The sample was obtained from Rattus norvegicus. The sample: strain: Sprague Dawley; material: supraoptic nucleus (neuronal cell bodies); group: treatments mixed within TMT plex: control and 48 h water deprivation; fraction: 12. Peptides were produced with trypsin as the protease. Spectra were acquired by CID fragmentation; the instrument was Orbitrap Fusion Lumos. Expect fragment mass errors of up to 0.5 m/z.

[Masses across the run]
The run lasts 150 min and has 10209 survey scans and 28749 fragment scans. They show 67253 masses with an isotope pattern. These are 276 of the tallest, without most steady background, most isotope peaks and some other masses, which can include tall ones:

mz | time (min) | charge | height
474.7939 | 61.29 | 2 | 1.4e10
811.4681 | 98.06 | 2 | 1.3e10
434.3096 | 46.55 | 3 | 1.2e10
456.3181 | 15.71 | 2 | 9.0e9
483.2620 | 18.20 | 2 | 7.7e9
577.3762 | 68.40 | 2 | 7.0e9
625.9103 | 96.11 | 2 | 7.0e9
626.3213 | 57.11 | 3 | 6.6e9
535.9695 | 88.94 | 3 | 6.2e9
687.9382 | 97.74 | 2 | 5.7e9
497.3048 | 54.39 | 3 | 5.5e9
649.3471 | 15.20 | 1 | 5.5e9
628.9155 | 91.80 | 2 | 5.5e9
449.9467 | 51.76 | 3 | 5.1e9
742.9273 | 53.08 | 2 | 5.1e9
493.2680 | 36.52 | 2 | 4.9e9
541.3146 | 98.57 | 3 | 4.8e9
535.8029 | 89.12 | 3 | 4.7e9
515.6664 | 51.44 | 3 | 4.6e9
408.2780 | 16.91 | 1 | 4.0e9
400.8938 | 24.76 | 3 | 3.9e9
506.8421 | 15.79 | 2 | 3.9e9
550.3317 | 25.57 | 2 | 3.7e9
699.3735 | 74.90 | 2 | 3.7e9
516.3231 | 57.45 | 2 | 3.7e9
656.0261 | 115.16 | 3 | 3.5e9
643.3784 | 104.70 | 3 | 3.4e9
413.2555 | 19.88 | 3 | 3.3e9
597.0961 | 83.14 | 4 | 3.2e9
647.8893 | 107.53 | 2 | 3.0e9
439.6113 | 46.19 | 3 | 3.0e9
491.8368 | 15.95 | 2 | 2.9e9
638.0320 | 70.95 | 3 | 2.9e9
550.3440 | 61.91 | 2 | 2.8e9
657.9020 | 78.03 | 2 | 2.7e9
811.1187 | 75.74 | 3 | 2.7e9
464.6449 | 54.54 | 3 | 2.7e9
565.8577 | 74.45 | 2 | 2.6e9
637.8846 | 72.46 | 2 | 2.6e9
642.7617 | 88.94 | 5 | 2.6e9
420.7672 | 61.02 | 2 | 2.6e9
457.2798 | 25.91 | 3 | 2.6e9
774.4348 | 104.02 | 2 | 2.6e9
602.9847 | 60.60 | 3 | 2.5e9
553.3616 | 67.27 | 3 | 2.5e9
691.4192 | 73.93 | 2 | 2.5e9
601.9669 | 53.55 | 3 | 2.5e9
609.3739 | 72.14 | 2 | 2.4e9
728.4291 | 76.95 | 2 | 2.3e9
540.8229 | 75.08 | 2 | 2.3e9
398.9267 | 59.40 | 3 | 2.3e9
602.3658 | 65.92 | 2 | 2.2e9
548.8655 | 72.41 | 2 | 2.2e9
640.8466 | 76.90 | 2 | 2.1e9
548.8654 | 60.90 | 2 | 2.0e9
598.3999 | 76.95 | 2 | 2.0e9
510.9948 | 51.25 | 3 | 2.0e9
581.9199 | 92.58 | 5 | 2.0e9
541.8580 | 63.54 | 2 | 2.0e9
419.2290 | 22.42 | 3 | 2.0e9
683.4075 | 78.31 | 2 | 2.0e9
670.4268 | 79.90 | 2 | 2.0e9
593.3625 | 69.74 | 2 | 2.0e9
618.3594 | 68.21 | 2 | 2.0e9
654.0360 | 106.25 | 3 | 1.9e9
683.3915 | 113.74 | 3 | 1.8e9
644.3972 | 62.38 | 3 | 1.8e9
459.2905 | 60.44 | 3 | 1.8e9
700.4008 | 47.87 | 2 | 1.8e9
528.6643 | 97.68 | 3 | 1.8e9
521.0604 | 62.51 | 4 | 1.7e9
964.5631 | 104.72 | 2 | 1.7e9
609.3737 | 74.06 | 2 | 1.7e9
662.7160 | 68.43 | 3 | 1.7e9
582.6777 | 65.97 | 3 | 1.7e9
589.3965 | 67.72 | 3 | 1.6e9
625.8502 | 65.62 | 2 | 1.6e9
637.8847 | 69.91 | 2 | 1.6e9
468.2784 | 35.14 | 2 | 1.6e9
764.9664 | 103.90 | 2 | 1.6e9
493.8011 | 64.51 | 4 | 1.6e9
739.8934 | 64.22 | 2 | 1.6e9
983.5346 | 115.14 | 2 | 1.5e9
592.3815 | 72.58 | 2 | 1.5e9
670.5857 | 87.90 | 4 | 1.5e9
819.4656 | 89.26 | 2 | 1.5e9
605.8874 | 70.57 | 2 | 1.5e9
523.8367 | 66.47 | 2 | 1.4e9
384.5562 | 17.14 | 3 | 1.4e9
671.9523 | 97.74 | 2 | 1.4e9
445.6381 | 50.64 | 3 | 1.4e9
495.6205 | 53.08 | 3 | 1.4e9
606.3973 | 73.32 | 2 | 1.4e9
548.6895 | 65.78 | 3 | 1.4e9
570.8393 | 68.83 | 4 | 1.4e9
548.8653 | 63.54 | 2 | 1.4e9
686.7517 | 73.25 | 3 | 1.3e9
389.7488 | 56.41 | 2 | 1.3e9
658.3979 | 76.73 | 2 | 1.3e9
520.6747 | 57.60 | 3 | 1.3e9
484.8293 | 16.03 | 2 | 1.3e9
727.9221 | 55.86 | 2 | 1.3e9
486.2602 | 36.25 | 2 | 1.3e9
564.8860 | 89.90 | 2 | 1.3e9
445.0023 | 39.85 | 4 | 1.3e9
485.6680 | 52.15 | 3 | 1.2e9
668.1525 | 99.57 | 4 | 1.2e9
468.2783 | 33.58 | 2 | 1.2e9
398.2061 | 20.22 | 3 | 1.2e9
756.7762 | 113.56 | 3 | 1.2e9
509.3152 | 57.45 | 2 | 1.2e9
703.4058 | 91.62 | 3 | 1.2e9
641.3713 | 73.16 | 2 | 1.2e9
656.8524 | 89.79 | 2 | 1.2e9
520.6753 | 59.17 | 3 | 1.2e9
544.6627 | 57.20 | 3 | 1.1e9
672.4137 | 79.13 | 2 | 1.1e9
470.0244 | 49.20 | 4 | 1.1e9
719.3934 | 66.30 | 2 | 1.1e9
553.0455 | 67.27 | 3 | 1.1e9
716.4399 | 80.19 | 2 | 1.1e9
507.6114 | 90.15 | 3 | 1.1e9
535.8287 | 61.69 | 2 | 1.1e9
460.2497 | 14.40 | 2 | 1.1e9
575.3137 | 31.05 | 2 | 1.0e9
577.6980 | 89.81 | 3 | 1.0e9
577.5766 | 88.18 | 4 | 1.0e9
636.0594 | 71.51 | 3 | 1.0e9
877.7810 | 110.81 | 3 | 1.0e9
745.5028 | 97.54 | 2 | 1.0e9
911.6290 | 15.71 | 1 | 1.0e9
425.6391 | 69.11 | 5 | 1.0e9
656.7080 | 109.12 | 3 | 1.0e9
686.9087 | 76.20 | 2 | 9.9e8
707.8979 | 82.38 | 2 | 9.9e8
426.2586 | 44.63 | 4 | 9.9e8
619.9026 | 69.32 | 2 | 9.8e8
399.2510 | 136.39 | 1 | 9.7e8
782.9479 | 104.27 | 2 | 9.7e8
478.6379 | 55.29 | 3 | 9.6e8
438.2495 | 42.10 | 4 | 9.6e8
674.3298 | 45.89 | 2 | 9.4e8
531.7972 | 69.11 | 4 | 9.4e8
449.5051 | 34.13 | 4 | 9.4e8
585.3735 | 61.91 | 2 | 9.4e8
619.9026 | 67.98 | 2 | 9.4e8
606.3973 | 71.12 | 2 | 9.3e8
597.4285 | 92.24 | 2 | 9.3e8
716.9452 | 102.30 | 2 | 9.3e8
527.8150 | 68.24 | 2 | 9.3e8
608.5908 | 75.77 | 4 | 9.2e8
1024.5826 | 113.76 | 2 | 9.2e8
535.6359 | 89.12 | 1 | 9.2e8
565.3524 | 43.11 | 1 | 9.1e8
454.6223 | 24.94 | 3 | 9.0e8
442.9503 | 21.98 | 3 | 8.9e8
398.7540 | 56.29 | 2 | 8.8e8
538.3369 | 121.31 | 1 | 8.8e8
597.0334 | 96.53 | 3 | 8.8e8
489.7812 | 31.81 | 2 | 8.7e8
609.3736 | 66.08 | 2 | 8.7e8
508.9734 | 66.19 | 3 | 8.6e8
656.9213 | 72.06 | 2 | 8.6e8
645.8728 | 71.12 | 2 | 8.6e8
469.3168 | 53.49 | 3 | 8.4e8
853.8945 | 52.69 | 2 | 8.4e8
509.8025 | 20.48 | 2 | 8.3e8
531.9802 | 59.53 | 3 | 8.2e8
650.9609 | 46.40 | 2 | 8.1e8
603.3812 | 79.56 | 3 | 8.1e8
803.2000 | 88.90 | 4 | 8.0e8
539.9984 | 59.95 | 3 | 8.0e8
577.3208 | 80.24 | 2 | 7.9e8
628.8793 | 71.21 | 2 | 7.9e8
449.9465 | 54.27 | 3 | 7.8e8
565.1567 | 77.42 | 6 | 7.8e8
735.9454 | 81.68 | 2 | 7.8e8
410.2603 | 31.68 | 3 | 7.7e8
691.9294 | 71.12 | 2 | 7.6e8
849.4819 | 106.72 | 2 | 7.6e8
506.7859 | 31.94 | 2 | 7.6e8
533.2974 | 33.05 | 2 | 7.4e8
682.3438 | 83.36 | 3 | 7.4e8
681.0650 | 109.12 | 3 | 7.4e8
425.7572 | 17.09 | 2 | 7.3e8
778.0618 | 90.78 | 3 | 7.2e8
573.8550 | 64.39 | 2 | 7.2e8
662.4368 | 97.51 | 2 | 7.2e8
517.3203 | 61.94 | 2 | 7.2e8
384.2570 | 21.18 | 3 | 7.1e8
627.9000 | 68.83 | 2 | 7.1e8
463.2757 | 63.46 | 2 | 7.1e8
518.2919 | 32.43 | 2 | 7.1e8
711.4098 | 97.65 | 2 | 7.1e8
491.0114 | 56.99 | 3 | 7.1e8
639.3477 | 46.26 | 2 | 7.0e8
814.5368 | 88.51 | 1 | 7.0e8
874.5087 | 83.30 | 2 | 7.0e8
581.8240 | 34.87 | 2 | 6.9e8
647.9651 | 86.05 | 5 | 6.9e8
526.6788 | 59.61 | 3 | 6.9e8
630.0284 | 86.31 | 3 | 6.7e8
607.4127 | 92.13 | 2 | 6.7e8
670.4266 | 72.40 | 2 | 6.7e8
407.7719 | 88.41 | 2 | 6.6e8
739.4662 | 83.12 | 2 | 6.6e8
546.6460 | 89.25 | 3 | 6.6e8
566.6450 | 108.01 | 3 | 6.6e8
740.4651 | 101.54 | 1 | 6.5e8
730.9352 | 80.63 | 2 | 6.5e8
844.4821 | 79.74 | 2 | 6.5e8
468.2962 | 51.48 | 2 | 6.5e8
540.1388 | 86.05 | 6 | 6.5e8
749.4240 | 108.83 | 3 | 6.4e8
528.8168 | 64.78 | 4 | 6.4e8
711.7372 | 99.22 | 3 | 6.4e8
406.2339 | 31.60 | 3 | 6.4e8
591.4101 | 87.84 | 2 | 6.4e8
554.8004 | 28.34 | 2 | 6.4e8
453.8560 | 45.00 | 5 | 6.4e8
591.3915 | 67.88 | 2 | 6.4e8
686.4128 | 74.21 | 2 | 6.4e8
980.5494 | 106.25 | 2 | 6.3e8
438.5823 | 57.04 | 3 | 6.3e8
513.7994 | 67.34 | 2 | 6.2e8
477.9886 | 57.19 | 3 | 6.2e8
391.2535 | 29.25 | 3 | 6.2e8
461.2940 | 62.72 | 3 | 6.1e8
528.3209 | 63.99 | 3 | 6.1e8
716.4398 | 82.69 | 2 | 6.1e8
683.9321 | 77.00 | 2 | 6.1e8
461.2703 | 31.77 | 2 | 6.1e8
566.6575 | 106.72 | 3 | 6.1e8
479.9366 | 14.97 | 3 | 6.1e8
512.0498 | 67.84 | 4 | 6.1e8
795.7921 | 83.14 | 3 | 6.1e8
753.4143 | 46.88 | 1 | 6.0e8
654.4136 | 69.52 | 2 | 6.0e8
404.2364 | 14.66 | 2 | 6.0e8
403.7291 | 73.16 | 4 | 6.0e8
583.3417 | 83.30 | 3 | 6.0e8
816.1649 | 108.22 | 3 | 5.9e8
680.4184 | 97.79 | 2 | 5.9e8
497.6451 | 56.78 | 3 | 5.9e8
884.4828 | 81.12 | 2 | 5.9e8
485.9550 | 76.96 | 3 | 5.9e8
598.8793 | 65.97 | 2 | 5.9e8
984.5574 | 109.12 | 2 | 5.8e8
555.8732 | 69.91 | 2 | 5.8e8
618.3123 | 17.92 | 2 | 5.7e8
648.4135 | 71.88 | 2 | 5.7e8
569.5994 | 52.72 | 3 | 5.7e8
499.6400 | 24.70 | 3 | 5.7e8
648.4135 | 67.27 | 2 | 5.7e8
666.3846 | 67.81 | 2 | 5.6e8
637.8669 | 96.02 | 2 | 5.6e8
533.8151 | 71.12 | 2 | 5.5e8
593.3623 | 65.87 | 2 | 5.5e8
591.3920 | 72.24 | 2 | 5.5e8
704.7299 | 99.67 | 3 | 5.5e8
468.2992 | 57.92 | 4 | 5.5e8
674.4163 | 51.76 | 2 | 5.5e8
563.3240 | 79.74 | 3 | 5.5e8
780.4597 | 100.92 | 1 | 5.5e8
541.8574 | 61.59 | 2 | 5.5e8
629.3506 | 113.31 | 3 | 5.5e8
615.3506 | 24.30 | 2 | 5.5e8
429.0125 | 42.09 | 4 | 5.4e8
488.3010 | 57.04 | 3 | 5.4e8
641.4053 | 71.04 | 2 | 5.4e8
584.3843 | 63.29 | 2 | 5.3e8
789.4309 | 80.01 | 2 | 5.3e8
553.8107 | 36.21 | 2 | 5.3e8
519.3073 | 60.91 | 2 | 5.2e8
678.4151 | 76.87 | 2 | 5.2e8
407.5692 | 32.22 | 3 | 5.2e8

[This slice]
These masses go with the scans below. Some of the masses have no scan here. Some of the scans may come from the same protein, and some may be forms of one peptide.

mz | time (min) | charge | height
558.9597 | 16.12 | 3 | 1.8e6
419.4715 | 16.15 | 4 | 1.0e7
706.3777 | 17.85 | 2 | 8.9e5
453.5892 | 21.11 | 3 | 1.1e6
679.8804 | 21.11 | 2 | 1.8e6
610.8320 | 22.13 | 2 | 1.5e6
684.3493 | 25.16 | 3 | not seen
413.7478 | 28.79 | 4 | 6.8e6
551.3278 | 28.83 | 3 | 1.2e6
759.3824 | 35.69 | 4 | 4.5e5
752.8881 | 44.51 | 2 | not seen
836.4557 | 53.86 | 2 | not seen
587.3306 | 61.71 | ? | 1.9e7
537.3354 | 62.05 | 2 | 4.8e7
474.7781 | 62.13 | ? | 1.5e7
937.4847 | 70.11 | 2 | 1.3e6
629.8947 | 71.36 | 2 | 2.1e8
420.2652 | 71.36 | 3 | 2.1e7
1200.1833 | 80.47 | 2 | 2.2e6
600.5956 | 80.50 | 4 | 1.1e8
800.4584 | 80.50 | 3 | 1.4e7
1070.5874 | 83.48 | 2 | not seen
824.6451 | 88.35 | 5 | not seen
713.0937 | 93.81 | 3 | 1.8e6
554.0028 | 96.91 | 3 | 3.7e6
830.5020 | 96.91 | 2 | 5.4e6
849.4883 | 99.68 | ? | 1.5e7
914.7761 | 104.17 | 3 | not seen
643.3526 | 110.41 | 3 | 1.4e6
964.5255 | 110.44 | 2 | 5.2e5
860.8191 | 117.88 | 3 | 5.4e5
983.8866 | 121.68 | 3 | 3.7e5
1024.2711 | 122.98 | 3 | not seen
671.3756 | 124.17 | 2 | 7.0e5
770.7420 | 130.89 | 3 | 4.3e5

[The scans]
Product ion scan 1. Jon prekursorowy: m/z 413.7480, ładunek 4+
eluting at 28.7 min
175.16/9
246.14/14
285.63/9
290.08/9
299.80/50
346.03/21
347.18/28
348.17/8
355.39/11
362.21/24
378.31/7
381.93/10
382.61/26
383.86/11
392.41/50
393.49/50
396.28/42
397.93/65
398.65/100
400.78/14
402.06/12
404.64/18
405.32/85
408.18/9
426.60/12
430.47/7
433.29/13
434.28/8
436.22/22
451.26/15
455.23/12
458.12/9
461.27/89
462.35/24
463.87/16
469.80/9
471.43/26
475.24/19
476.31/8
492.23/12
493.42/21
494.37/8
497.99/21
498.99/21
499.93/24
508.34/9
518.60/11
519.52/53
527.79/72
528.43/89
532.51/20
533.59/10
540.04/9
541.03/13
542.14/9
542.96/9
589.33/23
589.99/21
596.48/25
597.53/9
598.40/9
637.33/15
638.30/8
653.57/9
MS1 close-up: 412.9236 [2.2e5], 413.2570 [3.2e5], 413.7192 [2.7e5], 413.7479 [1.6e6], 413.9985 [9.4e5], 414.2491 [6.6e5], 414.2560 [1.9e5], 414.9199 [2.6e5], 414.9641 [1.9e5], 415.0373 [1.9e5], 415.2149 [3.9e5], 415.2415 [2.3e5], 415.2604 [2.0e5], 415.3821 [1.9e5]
Candidate sequences:
1. (tmtpro)-GVHLRPVNQTAR (firm)
Fragment matches: 175.16 is y1, 246.14 is y2, 347.18 is y3, 475.24 is y4, 589.33 is y5, 471.43 is y8++, 527.79 is y9++, 596.48 is y10++, 397.93 is y10+++, 362.21 is b1, 461.27 is b2, 299.80 is b3++, 532.51 is b7++, 653.57 is b9++, 433.29 is a2, 462.35 is b2 isotope, 476.31 is y4 isotope

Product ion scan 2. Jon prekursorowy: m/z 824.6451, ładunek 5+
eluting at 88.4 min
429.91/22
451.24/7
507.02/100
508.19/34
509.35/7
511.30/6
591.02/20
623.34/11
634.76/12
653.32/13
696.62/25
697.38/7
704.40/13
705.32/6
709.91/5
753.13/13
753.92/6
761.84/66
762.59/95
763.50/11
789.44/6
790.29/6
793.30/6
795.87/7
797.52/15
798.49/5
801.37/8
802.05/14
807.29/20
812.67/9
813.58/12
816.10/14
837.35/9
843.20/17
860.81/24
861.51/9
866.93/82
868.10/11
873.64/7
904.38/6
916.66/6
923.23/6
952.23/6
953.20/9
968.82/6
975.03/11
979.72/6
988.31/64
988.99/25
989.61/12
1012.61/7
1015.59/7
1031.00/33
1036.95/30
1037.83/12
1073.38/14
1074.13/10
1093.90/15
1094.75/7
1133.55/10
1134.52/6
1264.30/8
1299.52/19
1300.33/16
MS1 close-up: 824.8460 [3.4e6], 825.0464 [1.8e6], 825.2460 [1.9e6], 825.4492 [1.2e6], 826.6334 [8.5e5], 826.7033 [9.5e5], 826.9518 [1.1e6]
Candidate sequences:
1. (tmtpro)-AAAAVASAASC(cam)RPLGSGTAPNPTAAAPASSPAPGPGPVGK(tmtpro) (firm)
Fragment matches: 451.24 is y1, 704.40 is y4, 429.91 is y6++, 1012.61 is y8, 507.02 is y8++, 591.02 is y10++, 797.52 is y15++, 1073.38 is y21++, 696.62 is b12++, 801.37 is b14++, 873.64 is b16++, 1036.95 is b20++, 1093.90 is b21++, 1299.52 is b26++, 988.31 is b19++ or b9, 705.32 is y4 isotope

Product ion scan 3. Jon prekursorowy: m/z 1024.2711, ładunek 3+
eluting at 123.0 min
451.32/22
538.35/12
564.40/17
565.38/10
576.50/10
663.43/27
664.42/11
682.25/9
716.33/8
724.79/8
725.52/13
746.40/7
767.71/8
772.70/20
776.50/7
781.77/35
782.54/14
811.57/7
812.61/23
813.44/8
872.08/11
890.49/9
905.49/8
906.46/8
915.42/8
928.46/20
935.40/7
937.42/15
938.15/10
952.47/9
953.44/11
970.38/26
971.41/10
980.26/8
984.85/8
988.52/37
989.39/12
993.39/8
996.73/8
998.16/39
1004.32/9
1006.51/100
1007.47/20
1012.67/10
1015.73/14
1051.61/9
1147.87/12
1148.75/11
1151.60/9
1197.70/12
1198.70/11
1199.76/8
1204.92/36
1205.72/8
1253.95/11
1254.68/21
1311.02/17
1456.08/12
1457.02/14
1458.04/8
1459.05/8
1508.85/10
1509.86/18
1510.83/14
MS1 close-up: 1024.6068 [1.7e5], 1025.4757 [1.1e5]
Candidate sequences:
1. (tmtpro)-NEGNK(tmtpro)PLSLPTIFC(cam)NIVLK(tmtpro) with an M+1 precursor (fair)
2. (tmtpro)-N(deam)EGNK(tmtpro)PLSLPTIFC(cam)NIVLK(tmtpro) (speculative)
3. (tmtpro)-NEGN(deam)K(tmtpro)PLSLPTIFC(cam)NIVLK(tmtpro) (speculative)
Deamidation and a 13C precursor both add about 1 Da.
Fragment matches (top candidate): 451.32 is y1, 564.40 is y2, 663.43 is y3, 776.50 is y4, 890.49 is y5, 1197.70 is y7, 1508.85 is y10, 811.57 is y11++, 1151.60 is b5, 576.50 is b5++, 781.77 is b9++, 1147.87 is b15++, 1253.95 is b17++, 772.70 is b9-H2O++, 664.42 is y3 isotope, 1198.70 is y7 isotope

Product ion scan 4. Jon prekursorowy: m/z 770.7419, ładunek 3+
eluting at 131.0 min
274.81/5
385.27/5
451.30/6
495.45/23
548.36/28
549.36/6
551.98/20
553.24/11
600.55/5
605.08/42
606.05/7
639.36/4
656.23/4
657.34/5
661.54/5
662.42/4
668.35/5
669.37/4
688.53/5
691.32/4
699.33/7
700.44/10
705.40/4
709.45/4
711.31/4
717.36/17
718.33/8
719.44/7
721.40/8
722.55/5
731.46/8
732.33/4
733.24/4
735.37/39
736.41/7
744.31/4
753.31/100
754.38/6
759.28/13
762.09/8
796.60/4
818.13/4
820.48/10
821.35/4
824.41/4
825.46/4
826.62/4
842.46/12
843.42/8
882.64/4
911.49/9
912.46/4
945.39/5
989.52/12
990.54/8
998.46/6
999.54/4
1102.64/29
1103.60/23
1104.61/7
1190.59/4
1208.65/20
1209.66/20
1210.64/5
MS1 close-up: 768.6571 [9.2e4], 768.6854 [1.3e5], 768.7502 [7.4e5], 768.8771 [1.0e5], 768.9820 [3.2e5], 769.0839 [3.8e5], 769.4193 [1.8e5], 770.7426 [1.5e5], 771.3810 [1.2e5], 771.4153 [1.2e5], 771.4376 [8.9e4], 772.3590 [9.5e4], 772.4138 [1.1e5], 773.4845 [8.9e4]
Candidate sequences:
1. (tmtpro)-EFFNFLPLSN(deam)QDPAPIR (good)
2. (tmtpro)-EFFNFLPLSNQ(deam)DPAPIR (speculative)
Positional isomers that this scan does not fully resolve.
Fragment matches (top candidate): 385.27 is y3, 668.35 is y6, 796.60 is y7, 911.49 is y8, 998.46 is y9, 1208.65 is y11, 605.08 is y11++, 661.54 is y12++, 735.37 is y13++, 842.46 is b4, 989.52 is b5, 495.45 is b5++, 1102.64 is b6, 551.98 is b6++, 1190.59 is y11-H2O, 824.41 is b4-H2O, 553.24 is y5 or a2, 700.44 is a3 or b9++, 843.42 is b4 isotope, 912.46 is y8 isotope, 990.54 is b5 isotope, 999.54 is y9 isotope, 1103.60 is b6 isotope

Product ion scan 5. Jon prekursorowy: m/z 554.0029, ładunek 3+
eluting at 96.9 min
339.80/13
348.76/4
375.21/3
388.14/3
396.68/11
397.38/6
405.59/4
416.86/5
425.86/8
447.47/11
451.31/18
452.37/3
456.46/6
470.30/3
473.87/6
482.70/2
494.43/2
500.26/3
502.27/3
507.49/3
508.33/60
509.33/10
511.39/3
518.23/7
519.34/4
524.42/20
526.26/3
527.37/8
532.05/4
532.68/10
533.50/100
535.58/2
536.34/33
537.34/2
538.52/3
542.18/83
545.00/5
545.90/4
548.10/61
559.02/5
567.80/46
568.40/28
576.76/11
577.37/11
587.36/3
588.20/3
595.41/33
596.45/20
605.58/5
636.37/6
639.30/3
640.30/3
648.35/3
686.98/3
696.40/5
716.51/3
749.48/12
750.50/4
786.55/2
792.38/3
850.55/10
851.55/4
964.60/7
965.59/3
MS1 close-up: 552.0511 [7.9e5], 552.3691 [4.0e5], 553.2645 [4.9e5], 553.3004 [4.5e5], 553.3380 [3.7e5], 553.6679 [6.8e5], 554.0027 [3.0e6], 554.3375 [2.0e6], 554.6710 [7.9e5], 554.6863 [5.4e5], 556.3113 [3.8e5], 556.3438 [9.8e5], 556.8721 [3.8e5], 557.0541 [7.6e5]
Candidate sequences:
1. (tmtpro)-LAFLTNTSGK(tmtpro) (firm)
Fragment matches: 451.31 is y1, 508.33 is y2, 595.41 is y3, 696.40 is y4, 636.37 is b3, 749.48 is b4, 850.55 is b5, 964.60 is b6, 533.50 is b7++, 576.76 is b8++, 396.68 is y5-H2O++, 447.47 is y6-H2O++, 524.42 is b7-H2O++, 567.80 is b8-H2O++, 548.10 is p-H2O+++, 452.37 is y1 isotope, 509.33 is y2 isotope, 750.50 is b4 isotope, 851.55 is b5 isotope, 965.59 is b6 isotope

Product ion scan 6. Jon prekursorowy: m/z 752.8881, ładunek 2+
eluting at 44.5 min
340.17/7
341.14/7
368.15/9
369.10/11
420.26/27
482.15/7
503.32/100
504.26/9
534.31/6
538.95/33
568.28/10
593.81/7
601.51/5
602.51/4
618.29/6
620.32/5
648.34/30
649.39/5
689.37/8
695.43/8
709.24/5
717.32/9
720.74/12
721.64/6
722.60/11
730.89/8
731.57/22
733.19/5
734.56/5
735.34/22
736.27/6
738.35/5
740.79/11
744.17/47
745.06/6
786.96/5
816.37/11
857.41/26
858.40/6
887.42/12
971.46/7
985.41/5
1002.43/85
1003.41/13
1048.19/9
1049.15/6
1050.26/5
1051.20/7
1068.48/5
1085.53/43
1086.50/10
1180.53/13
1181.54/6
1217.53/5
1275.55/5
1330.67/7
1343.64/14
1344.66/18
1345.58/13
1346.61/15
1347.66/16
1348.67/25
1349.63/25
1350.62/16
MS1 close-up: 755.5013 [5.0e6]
Candidate sequences:
1. (tmtpro)-DNNPAADTNLR (firm)
Fragment matches: 503.32 is y4, 618.29 is y5, 689.37 is y6, 857.41 is y8, 971.46 is y9, 1085.53 is y10, 420.26 is b1, 534.31 is b2, 648.34 is b3, 816.37 is b5, 887.42 is b6, 1002.43 is b7, 1217.53 is b9, 1330.67 is b10, 1068.48 is y10-NH3, 985.41 is b7-NH3, 620.32 is a3, 717.32 is a4, 744.17 is p-H2O++, 504.26 is y4 isotope, 649.39 is b3 isotope, 858.40 is y8 isotope, 1003.41 is b7 isotope

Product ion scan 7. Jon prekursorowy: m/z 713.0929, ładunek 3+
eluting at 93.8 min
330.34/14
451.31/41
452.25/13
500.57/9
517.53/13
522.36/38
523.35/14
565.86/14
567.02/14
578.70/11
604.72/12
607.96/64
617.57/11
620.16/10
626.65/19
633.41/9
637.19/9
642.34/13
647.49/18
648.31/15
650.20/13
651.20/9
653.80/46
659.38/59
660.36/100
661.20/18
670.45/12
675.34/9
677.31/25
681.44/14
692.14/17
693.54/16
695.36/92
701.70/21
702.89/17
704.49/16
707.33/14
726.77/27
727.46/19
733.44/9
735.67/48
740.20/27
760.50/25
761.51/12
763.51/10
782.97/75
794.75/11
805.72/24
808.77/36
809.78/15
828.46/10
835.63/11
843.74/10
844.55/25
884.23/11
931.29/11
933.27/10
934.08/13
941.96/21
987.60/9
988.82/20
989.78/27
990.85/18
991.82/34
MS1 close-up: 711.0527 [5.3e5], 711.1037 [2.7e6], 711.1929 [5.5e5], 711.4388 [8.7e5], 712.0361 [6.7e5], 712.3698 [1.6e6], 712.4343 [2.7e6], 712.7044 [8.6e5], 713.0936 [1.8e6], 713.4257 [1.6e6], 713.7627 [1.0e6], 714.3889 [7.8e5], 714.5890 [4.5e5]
Candidate sequences:
1. (tmtpro)-TQLIFGSVTNIHAK(tmtpro) (good)
Fragment matches: 451.31 is y1, 522.36 is y2, 659.38 is y3, 987.60 is y6, 647.49 is b3, 760.50 is b4, 626.65 is b9++, 740.20 is b11++, 808.77 is b12++, 707.33 is p-H2O+++, 452.25 is y1 isotope, 523.35 is y2 isotope, 761.51 is b4 isotope

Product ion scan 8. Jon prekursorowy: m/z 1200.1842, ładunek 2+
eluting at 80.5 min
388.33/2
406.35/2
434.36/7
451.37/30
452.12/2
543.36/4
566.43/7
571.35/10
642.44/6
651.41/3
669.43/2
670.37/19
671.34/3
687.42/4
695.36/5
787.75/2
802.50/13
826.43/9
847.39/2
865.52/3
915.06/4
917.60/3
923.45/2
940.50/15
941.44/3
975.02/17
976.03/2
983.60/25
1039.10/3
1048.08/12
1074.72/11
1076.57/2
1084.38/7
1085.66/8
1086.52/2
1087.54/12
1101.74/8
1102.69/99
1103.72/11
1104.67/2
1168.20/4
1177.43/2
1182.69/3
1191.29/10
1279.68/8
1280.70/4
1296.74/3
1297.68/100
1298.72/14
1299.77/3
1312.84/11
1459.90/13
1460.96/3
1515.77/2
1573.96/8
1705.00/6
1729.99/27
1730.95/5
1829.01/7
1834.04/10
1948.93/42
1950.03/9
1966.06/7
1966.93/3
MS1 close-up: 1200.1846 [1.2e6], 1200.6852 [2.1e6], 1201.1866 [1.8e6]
Candidate sequences:
1. (tmtpro)-EHVK(tmtpro)PLFNMEDK(tmtpro) (firm)
Fragment matches: 451.37 is y1, 566.43 is y2, 695.36 is y3, 826.43 is y4, 940.50 is y5, 1087.54 is y6, 1297.68 is y8, 1729.99 is y9, 865.52 is y9++, 1829.01 is y10, 915.06 is y10++, 1966.06 is y11, 983.60 is y11++, 571.35 is b2, 670.37 is b3, 1102.69 is b4, 1312.84 is b6, 1459.90 is b7, 1573.96 is b8, 1705.00 is b9, 1834.04 is b10, 917.60 is b10++, 1948.93 is b11, 923.45 is y5-NH3, 1279.68 is y8-H2O, 1085.66 is b4-NH3, 406.35 is a1, 543.36 is a2, 642.44 is a3, 1074.72 is a4, 1191.29 is p-H2O++, 671.34 is b3 isotope, 941.44 is y5 isotope, 1086.52 is b4-NH3 isotope, 1103.72 is b4 isotope, 1298.72 is y8 isotope, 1460.96 is b7 isotope, 1730.95 is y9 isotope, 1950.03 is b11 isotope, 1966.93 is y11 isotope

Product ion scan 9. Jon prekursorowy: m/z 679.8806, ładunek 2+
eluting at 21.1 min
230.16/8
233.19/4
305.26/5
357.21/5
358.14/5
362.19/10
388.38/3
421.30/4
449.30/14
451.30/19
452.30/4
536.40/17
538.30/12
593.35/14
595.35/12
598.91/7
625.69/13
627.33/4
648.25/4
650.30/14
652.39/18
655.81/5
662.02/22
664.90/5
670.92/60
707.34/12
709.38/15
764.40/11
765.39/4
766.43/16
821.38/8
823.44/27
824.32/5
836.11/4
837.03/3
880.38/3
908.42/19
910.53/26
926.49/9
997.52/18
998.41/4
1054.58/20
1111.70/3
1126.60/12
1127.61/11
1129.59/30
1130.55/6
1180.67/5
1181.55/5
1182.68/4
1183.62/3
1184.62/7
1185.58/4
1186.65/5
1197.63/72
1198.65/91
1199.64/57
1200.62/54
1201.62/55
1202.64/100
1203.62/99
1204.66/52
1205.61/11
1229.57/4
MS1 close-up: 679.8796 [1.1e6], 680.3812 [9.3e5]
Candidate sequences:
1. (tmtpro)-GSSGGGGGSK(tmtpro) (firm)
Fragment matches: 451.30 is y1, 538.30 is y2, 595.35 is y3, 652.39 is y4, 709.38 is y5, 766.43 is y6, 823.44 is y7, 910.53 is y8, 997.52 is y9, 362.19 is b1, 449.30 is b2, 536.40 is b3, 593.35 is b4, 650.30 is b5, 707.34 is b6, 764.40 is b7, 821.38 is b8, 908.42 is b9, 421.30 is a2, 880.38 is a9, 670.92 is p-H2O++, 452.30 is y1 isotope, 765.39 is b7 isotope, 824.32 is y7 isotope, 998.41 is y9 isotope

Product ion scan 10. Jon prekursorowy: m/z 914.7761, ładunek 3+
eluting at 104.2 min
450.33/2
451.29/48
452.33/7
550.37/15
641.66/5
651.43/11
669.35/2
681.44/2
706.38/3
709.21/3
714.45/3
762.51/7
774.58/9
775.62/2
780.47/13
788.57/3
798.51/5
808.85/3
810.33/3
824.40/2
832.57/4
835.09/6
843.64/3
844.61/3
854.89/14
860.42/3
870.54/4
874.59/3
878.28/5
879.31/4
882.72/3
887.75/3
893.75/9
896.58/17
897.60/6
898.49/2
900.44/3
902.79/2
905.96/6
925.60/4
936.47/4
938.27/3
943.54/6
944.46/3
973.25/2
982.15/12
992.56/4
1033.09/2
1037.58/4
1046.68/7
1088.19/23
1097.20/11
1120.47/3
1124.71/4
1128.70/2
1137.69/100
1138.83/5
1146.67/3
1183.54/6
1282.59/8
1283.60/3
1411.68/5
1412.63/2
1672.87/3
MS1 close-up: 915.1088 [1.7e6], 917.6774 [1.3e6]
Candidate sequences:
1. (tmtpro)-DSSSQENMVEDC(cam)LYETVK(tmtpro) (firm)
Fragment matches: 451.29 is y1, 550.37 is y2, 651.43 is y3, 780.47 is y4, 943.54 is y5, 681.44 is b4, 1183.54 is b8, 1282.59 is b9, 1411.68 is b10, 706.38 is b10++, 900.44 is b13++, 982.15 is b14++, 1097.20 is b16++, 1146.67 is b17++, 762.51 is y4-H2O, 925.60 is y5-H2O, 1672.87 is y11-H2O, 1088.19 is b16-H2O++, 1137.69 is b17-H2O++, 452.33 is y1 isotope, 944.46 is y5 isotope, 1283.60 is b9 isotope, 1412.63 is b10 isotope

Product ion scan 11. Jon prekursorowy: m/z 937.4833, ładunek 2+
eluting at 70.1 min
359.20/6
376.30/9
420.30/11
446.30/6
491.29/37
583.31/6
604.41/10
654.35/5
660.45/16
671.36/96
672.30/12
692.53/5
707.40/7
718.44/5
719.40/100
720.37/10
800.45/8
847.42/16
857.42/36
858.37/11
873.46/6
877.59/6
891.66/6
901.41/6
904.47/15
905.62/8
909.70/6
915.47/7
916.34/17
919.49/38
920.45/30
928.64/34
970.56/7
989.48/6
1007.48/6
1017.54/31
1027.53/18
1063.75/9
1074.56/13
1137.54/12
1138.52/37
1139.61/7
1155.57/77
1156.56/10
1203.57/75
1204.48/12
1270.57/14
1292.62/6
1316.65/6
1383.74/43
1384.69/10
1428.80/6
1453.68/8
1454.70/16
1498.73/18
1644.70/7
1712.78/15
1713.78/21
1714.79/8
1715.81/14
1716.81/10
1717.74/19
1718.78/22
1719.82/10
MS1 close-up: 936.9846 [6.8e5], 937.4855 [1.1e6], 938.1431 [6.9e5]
Candidate sequences:
1. (tmtpro)-ADLN(deam)QGIGEPQSPSR (firm)
Fragment matches: 359.20 is y3, 446.30 is y4, 671.36 is y6, 800.45 is y7, 857.42 is y8, 970.56 is y9, 1027.53 is y10, 1155.57 is y11, 1270.57 is y12, 1383.74 is y13, 692.53 is y13++, 1498.73 is y14, 376.30 is b1, 491.29 is b2, 604.41 is b3, 719.40 is b4, 847.42 is b5, 904.47 is b6, 1017.54 is b7, 1074.56 is b8, 1203.57 is b9, 1428.80 is b11, 654.35 is y6-NH3, 420.30 is y8-H2O++, 1137.54 is y11-H2O, 1138.52 is y11-NH3, 989.48 is a7, 928.64 is p-H2O++, 672.30 is y6 isotope, 720.37 is b4 isotope, 858.37 is y8 isotope, 905.62 is b6 isotope, 1139.61 is y11-NH3 isotope, 1156.56 is y11 isotope, 1204.48 is b9 isotope, 1384.69 is y13 isotope

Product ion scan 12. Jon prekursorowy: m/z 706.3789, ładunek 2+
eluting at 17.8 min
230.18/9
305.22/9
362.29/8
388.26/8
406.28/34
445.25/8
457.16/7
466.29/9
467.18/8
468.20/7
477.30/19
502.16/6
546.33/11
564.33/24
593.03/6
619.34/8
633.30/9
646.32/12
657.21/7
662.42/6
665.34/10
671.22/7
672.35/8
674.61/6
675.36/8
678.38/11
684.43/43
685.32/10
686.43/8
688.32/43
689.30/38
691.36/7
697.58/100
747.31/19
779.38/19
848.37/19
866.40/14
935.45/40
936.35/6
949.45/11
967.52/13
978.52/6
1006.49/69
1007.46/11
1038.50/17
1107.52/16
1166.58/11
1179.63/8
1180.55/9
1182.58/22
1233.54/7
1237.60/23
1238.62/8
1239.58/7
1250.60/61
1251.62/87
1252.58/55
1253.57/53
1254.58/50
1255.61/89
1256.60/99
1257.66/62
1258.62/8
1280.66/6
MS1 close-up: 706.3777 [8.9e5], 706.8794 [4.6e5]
Candidate sequences:
1. (tmtpro)-TASTNSTAQAR (firm)
Fragment matches: 445.25 is y4, 633.30 is y6, 747.31 is y7, 848.37 is y8, 935.45 is y9, 1006.49 is y10, 406.28 is b1, 477.30 is b2, 564.33 is b3, 665.34 is b4, 779.38 is b5, 866.40 is b6, 967.52 is b7, 1038.50 is b8, 1166.58 is b9, 1237.60 is b10, 949.45 is b7-H2O, 546.33 is b3-H2O or y5, 697.58 is p-H2O++, 936.35 is y9 isotope, 1007.46 is y10 isotope, 1238.62 is b10 isotope

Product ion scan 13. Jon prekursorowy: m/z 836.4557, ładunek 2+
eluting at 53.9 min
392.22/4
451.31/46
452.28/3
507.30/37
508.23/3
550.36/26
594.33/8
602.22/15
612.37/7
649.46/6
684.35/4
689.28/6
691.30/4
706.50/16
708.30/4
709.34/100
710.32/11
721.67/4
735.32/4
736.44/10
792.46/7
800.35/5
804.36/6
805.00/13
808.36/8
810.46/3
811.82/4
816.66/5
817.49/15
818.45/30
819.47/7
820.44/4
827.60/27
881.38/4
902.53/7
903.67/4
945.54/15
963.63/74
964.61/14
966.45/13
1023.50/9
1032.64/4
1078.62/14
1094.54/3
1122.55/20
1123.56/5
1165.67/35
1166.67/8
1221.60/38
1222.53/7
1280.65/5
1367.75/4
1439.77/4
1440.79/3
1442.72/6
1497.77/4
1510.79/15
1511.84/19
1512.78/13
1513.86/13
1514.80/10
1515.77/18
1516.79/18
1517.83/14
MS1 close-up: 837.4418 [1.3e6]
Candidate sequences:
1. (tmtpro)-SDSN(deam)EQGVVK(tmtpro) (firm)
Fragment matches: 451.31 is y1, 550.36 is y2, 649.46 is y3, 706.50 is y4, 963.63 is y6, 1078.62 is y7, 1165.67 is y8, 1280.65 is y9, 392.22 is b1, 507.30 is b2, 594.33 is b3, 709.34 is b4, 966.45 is b6, 1023.50 is b7, 1122.55 is b8, 1221.60 is b9, 817.49 is y5-NH3, 945.54 is y6-H2O, 691.30 is b4-H2O, 810.46 is a5, 1094.54 is a8, 827.60 is p-H2O++, 452.28 is y1 isotope, 508.23 is b2 isotope, 710.32 is b4 isotope, 964.61 is y6 isotope, 1123.56 is b8 isotope, 1166.67 is y8 isotope, 1222.53 is b9 isotope

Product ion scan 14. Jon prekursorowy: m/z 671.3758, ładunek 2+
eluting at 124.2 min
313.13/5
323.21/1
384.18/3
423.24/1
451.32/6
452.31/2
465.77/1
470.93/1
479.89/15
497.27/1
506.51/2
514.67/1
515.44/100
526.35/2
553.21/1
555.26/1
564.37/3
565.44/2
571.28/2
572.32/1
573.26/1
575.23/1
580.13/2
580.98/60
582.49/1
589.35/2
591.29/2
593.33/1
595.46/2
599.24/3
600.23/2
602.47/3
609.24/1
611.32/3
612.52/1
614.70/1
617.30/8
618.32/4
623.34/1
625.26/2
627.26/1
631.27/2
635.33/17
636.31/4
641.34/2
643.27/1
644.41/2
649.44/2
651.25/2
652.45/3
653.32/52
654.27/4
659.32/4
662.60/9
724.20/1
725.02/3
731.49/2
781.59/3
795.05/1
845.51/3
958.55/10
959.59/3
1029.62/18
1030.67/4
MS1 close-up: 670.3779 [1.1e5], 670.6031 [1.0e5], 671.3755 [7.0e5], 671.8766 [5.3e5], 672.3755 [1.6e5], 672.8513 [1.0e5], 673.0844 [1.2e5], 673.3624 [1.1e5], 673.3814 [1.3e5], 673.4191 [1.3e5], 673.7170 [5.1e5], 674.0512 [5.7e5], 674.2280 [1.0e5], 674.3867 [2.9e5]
Candidate sequences:
1. (tmtpro)-ALLENIAMY (fair)
Fragment matches: 313.13 is y2, 384.18 is y3, 611.32 is y5, 602.47 is b3, 845.51 is b5, 958.55 is b6, 1029.62 is b7, 662.60 is p-H2O++, 612.52 is y5 isotope, 959.59 is b6 isotope, 1030.67 is b7 isotope

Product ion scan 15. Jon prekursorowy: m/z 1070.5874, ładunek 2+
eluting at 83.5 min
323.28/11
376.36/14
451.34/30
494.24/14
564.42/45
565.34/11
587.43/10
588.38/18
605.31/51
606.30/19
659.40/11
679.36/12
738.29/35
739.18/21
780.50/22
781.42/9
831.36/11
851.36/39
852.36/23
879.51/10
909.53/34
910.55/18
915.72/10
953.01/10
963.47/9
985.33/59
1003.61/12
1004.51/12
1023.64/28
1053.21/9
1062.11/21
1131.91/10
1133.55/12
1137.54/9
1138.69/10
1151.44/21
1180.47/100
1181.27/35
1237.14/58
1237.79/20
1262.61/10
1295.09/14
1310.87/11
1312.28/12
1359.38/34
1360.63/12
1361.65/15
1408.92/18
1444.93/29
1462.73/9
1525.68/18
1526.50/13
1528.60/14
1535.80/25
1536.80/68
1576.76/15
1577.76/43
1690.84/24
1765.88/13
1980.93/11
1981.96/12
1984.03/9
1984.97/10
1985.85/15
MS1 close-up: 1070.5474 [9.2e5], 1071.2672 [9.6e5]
Candidate sequences:
1. (tmtpro)-ATQPETAEEVTDLK(tmtpro) (firm)
Fragment matches: 451.34 is y1, 564.42 is y2, 679.36 is y3, 780.50 is y4, 879.51 is y5, 1137.54 is y7, 1535.80 is y11, 376.36 is b1, 605.31 is b3, 831.36 is b5, 1003.61 is b7, 1360.63 is b10, 1576.76 is b12, 587.43 is b3-H2O, 588.38 is b3-NH3, 565.34 is y2 isotope, 606.30 is b3 isotope, 781.42 is y4 isotope

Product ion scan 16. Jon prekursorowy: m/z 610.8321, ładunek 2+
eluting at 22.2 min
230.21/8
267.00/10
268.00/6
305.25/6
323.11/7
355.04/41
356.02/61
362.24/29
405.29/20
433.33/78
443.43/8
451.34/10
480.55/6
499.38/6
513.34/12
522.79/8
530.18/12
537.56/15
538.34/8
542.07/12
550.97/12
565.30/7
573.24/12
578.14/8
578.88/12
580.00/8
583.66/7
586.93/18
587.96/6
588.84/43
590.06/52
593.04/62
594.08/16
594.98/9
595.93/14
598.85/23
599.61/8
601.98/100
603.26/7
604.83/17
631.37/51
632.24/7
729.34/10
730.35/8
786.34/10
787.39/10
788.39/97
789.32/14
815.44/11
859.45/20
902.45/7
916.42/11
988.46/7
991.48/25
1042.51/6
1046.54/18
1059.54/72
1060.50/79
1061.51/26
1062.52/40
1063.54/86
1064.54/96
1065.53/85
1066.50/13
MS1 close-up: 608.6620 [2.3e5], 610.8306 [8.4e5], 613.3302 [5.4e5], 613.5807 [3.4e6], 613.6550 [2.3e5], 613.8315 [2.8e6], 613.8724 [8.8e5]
Candidate sequences:
1. (tmtpro)-GAPTPSSGSR (firm)
Fragment matches: 788.39 is y8, 859.45 is y9, 362.24 is b1, 433.33 is b2, 530.18 is b3, 631.37 is b4, 815.44 is b6, 902.45 is b7, 1046.54 is b9, 573.24 is y6-NH3, 405.29 is a2, 603.26 is a4, 601.98 is p-H2O++, 632.24 is b4 isotope, 789.32 is y8 isotope

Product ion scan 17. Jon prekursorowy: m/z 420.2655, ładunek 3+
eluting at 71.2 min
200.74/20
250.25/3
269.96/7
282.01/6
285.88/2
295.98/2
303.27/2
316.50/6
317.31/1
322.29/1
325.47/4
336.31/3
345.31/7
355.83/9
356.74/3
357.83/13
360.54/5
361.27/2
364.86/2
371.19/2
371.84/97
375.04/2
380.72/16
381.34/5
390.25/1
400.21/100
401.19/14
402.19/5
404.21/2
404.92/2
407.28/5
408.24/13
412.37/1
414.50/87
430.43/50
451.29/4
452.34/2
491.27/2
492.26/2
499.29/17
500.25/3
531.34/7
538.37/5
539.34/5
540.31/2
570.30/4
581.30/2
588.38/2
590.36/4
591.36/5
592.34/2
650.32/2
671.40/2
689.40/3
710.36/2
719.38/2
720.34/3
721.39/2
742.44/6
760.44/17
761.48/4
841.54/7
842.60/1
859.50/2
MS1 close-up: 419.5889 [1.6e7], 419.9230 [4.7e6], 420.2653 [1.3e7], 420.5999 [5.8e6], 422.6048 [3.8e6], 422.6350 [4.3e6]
Candidate sequences:
1. (tmtpro)-LIGTAVPQR (firm)
Fragment matches: 303.27 is y2, 400.21 is y3, 200.74 is y3++, 499.29 is y4, 250.25 is y4++, 570.30 is y5, 364.86 is y7++, 531.34 is b2, 588.38 is b3, 689.40 is b4, 345.31 is b4++, 760.44 is b5, 380.72 is b5++, 859.50 is b6, 430.43 is b6++, 355.83 is y7-H2O++, 742.44 is b5-H2O, 371.84 is b5-H2O++, 414.50 is p-H2O+++, 401.19 is y3 isotope, 500.25 is y4 isotope, 761.48 is b5 isotope

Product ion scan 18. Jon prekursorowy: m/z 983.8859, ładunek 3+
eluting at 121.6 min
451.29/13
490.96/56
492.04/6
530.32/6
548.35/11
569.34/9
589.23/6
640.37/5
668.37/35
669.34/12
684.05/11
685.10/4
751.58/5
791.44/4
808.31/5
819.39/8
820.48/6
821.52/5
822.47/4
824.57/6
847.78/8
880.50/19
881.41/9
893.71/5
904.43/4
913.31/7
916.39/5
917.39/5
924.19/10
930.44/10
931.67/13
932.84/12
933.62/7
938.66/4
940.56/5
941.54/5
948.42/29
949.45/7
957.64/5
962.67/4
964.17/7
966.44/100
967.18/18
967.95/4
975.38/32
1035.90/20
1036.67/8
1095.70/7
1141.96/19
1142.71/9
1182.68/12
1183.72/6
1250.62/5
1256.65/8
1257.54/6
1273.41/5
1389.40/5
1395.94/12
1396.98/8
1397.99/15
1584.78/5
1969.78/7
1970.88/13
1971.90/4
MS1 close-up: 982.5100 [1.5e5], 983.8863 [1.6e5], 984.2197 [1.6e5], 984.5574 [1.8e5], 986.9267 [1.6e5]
Candidate sequences:
1. (tmtpro)-TYVPDGFGDIVDALSDPK(tmtpro)K(tmtpro) (firm)
Fragment matches: 451.29 is y1, 490.96 is y3++, 1095.70 is y4, 548.35 is y4++, 1182.68 is y5, 684.05 is y7++, 791.44 is y9++, 847.78 is y10++, 1035.90 is y14++, 1141.96 is y16++, 569.34 is b2, 668.37 is b3, 880.50 is b5, 1256.65 is b9, 1250.62 is b18++, 962.67 is y3-H2O, 640.37 is a3, 669.34 is b3 isotope, 881.41 is b5 isotope, 1183.72 is y5 isotope, 1257.54 is b9 isotope

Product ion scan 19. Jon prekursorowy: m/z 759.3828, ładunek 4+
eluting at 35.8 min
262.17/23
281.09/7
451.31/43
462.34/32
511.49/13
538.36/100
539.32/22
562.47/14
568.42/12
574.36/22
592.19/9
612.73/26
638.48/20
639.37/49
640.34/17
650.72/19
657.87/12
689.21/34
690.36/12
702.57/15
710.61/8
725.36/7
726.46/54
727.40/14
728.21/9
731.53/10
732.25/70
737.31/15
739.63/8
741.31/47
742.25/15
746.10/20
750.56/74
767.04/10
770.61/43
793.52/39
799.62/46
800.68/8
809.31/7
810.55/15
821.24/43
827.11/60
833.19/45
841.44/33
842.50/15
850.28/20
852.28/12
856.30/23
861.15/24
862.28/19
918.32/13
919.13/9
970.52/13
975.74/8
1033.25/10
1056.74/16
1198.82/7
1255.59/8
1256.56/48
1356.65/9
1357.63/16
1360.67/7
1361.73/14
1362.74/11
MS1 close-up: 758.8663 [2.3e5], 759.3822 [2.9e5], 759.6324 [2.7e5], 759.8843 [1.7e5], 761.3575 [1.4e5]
Candidate sequences:
1. (tmtpro)-AK(tmtpro)DSHQQESTN(deam)NDEDSTSK(tmtpro) (tentative)
2. (tmtpro)-AK(tmtpro)DSHQQESTNN(deam)DEDSTSK(tmtpro) (speculative)
Positional isomers that this scan does not fully resolve.
Fragment matches (top candidate): 451.31 is y1, 538.36 is y2, 639.37 is y3, 726.46 is y4, 841.44 is y5, 970.52 is y6, 657.87 is y9++, 1056.74 is y16++, 462.34 is b3++, 638.48 is b6++, 702.57 is b7++, 767.04 is b8++, 810.55 is b9++, 861.15 is b10++, 918.32 is b11++, 612.73 is b11+++, 975.74 is b12++, 650.72 is b12+++, 1033.25 is b13++, 689.21 is b13+++, 732.25 is b14+++, 770.61 is b15+++, 1198.82 is b16++, 799.62 is b16+++, 833.19 is b17+++, 574.36 is b5++ or b10+++, 539.32 is y2 isotope, 640.34 is y3 isotope, 727.40 is y4 isotope, 842.50 is y5 isotope

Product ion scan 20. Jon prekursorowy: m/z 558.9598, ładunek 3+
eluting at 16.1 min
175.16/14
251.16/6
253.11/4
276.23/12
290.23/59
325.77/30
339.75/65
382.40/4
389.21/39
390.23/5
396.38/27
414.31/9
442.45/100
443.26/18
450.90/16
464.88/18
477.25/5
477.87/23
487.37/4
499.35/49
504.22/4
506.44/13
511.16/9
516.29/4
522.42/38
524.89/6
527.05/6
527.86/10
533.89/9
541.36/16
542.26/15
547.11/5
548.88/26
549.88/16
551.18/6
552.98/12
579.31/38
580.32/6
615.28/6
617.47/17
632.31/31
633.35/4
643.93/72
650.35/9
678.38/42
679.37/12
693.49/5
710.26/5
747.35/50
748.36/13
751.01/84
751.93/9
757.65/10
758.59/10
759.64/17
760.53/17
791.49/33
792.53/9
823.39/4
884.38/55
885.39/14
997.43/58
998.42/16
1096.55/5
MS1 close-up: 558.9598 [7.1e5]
Candidate sequences:
1. (tmtpro)-HHVLHDQDVDR (firm)
Fragment matches: 175.16 is y1, 290.23 is y2, 389.21 is y3, 504.22 is y4, 632.31 is y5, 747.35 is y6, 884.38 is y7, 997.43 is y8, 499.35 is y8++, 1096.55 is y9, 548.88 is y9++, 617.47 is y10++, 579.31 is b2, 678.38 is b3, 339.75 is b3++, 791.49 is b4, 396.38 is b4++, 464.88 is b5++, 522.42 is b6++, 643.93 is b8++, 693.49 is b9++, 751.01 is b10++, 615.28 is y5-NH3, 414.31 is a1, 650.35 is a3, 442.45 is y7++ or b1, 552.98 is p-H2O+++, 390.23 is y3 isotope, 580.32 is b2 isotope, 633.35 is y5 isotope, 679.37 is b3 isotope, 748.36 is y6 isotope, 792.53 is b4 isotope, 885.39 is y7 isotope, 998.42 is y8 isotope

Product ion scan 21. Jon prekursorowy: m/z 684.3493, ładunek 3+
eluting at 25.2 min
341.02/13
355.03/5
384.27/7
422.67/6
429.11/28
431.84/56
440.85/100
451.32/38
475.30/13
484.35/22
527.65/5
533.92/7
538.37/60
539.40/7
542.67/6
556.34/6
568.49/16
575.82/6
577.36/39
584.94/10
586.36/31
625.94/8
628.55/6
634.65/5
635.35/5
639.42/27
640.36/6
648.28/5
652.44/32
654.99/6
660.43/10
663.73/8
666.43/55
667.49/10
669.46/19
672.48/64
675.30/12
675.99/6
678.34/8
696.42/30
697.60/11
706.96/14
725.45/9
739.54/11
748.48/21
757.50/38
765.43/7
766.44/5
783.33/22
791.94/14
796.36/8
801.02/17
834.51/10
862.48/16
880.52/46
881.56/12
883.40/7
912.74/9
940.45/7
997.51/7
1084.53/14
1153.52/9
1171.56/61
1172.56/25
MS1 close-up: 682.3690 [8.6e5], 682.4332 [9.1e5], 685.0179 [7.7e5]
Candidate sequences:
1. VQRPEDASGGSSPSGTSK(tmtpro) (firm)
Fragment matches: 451.32 is y1, 538.37 is y2, 639.42 is y3, 696.42 is y4, 783.33 is y5, 880.52 is y6, 440.85 is y6++, 484.35 is y7++, 556.34 is y9++, 584.94 is y10++, 628.55 is y11++, 834.51 is y15++, 912.74 is y16++, 384.27 is b3, 725.45 is b6, 796.36 is b7, 883.40 is b8, 940.45 is b9, 997.51 is b10, 1084.53 is b11, 542.67 is b11++, 1171.56 is b12, 586.36 is b12++, 706.96 is b15++, 757.50 is b16++, 801.02 is b17++, 765.43 is y5-H2O, 862.48 is y6-H2O, 575.82 is y10-H2O++, 654.99 is y12-H2O++, 533.92 is b11-H2O++, 1153.52 is b12-H2O, 577.36 is b12-H2O++, 625.94 is b13-H2O++, 669.46 is b14-H2O++, 748.48 is b16-H2O++, 791.94 is b17-H2O++, 539.40 is y2 isotope, 640.36 is y3 isotope, 697.60 is y4 isotope, 881.56 is y6 isotope, 1172.56 is b12 isotope

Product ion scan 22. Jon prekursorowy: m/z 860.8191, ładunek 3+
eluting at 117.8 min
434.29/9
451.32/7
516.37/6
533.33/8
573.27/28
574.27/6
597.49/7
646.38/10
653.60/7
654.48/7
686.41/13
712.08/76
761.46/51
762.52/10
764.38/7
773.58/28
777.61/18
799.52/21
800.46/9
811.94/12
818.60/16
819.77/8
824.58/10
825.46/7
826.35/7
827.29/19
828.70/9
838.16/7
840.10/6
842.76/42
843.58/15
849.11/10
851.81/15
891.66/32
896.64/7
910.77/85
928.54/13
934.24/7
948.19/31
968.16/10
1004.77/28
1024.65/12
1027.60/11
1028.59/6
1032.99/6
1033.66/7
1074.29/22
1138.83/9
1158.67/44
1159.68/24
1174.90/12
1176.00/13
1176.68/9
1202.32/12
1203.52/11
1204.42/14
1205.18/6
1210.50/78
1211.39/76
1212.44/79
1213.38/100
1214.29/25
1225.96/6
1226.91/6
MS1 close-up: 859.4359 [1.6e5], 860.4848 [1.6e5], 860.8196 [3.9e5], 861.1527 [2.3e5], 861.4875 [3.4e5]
Candidate sequences:
1. (tmtpro)-EVLDK(tmtpro)NDMVELLGPRPF (firm)
Fragment matches: 516.37 is y4, 573.27 is y5, 686.41 is y6, 799.52 is y7, 928.54 is y8, 1027.60 is y9, 1158.67 is y10, 910.77 is y13++, 968.16 is y14++, 1074.29 is y16++, 434.29 is b1, 533.33 is b2, 646.38 is b3, 761.46 is b4, 597.49 is b5++, 712.08 is b7++, 777.61 is b8++, 827.29 is b9++, 891.66 is b10++, 948.19 is b11++, 1004.77 is b12++, 1032.99 is b13++, 1176.68 is b5-NH3, 574.27 is y5 isotope, 762.52 is b4 isotope, 800.46 is y7 isotope, 1028.59 is y9 isotope

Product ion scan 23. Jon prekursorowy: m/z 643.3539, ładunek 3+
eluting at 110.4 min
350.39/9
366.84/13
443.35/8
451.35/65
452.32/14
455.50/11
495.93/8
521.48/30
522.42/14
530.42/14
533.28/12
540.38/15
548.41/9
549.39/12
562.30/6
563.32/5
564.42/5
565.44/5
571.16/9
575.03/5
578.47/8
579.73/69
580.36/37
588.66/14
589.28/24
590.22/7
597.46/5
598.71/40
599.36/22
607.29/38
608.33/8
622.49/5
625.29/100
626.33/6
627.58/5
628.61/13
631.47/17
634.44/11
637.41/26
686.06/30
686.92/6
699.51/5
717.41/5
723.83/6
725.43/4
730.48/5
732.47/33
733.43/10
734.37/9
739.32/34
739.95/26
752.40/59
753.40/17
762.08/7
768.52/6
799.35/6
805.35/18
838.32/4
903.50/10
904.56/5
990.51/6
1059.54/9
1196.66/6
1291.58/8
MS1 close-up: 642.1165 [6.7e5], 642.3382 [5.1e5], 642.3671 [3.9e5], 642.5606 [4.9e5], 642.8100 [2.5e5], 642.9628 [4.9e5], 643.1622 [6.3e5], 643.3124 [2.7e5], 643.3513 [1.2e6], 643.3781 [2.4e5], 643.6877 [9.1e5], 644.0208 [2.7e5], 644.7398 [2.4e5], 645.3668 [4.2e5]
Candidate sequences:
1. (tmtpro)-DLPSWSSVDWK(tmtpro) (firm)
Fragment matches: 451.35 is y1, 637.41 is y2, 752.40 is y3, 533.28 is b2, 717.41 is b4, 903.50 is b5, 990.51 is b6, 495.93 is b6++, 589.28 is b8++, 1291.58 is b9, 739.32 is b10++, 597.46 is y7-H2O++, 699.51 is b4-H2O, 443.35 is b5-H2O++, 1059.54 is b7-H2O, 530.42 is b7-H2O++, 579.73 is b8-H2O++, 730.48 is b10-H2O++, 753.40 is y3 isotope, 904.56 is b5 isotope

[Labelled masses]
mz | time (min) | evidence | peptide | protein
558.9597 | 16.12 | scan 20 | (tmtpro)-HHVLHDQDVDR | Ogdhl
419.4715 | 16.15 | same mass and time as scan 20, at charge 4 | (tmtpro)-HHVLHDQDVDR | Ogdhl
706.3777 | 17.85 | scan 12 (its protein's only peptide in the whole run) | (tmtpro)-TASTNSTAQAR | Gng12 (rests on one peptide)
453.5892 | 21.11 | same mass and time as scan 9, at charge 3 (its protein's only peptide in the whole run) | (tmtpro)-GSSGGGGGSK(tmtpro) | Cnpy3 (rests on one peptide)
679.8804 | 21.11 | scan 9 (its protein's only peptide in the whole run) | (tmtpro)-GSSGGGGGSK(tmtpro) | Cnpy3 (rests on one peptide)
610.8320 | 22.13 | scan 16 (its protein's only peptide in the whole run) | (tmtpro)-GAPTPSSGSR | Mtcl1 (rests on one peptide)
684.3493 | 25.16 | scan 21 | VQRPEDASGGSSPSGTSK(tmtpro) | Evl
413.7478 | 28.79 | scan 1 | (tmtpro)-GVHLRPVNQTAR | Shtn1
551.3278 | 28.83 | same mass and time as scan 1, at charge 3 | (tmtpro)-GVHLRPVNQTAR | Shtn1
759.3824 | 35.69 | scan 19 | (tmtpro)-AK(tmtpro)DSHQQESTN(deam)NDEDSTSK(tmtpro) (site uncertain) | Penk
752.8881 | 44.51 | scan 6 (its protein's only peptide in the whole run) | (tmtpro)-DNNPAADTNLR | Heatr5a (rests on one peptide)
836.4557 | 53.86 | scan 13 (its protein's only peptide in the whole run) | (tmtpro)-SDSN(deam)EQGVVK(tmtpro) | Tmx4 (rests on one peptide)
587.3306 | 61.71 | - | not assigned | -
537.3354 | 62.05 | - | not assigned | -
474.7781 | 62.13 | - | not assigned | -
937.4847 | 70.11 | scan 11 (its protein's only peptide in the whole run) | (tmtpro)-ADLN(deam)QGIGEPQSPSR | Efhd2 (rests on one peptide)
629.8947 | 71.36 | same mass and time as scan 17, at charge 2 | (tmtpro)-LIGTAVPQR | Mapre3
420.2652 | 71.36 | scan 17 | (tmtpro)-LIGTAVPQR | Mapre3
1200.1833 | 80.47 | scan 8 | (tmtpro)-EHVK(tmtpro)PLFNMEDK(tmtpro) | Blmh
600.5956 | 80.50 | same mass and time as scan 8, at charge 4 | (tmtpro)-EHVK(tmtpro)PLFNMEDK(tmtpro) | Blmh
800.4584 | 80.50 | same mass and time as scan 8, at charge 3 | (tmtpro)-EHVK(tmtpro)PLFNMEDK(tmtpro) | Blmh
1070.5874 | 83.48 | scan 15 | (tmtpro)-ATQPETAEEVTDLK(tmtpro) | Shtn1
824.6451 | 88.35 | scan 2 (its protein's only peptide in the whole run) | (tmtpro)-AAAAVASAASC(cam)RPLGSGTAPNPTAAAPASSPAPGPGPVGK(tmtpro) | Strn4 (rests on one peptide)
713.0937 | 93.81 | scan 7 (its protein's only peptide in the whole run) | (tmtpro)-TQLIFGSVTNIHAK(tmtpro) | Anapc1 (rests on one peptide)
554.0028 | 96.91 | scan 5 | (tmtpro)-LAFLTNTSGK(tmtpro) | Plcb4
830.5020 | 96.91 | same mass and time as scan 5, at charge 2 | (tmtpro)-LAFLTNTSGK(tmtpro) | Plcb4
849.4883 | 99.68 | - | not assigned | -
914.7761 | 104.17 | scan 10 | (tmtpro)-DSSSQENMVEDC(cam)LYETVK(tmtpro) | Pag1
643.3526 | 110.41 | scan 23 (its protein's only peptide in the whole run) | (tmtpro)-DLPSWSSVDWK(tmtpro) | Fbxo4 (rests on one peptide)
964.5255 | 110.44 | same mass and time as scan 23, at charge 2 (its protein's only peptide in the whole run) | (tmtpro)-DLPSWSSVDWK(tmtpro) | Fbxo4 (rests on one peptide)
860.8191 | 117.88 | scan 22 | (tmtpro)-EVLDK(tmtpro)NDMVELLGPRPF | Afg3l2
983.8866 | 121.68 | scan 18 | (tmtpro)-TYVPDGFGDIVDALSDPK(tmtpro)K(tmtpro) | Plcb4
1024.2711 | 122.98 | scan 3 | (tmtpro)-NEGNK(tmtpro)PLSLPTIFC(cam)NIVLK(tmtpro) with an M+1 precursor (uncertain) | Plcb4
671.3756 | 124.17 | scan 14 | (tmtpro)-ALLENIAMY (uncertain) | Cars1, if the peptide is right
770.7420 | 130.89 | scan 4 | (tmtpro)-EFFNFLPLSN(deam)QDPAPIR (site uncertain) | Pccb

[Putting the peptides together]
- Scans 1 and 15: 2 peptides of Shootin-1 (Shtn1, A0MZ67). These scans cover residues 393-406 and 420-431 of its 633 residues.
- Scans 3, 5 and 18: 3 peptides of 1-phosphatidylinositol 4,5-bisphosphate phosphodiesterase beta-4 (Plcb4, Q9QW07). These scans cover residues 154-163 and 803-840 of its 1175 residues.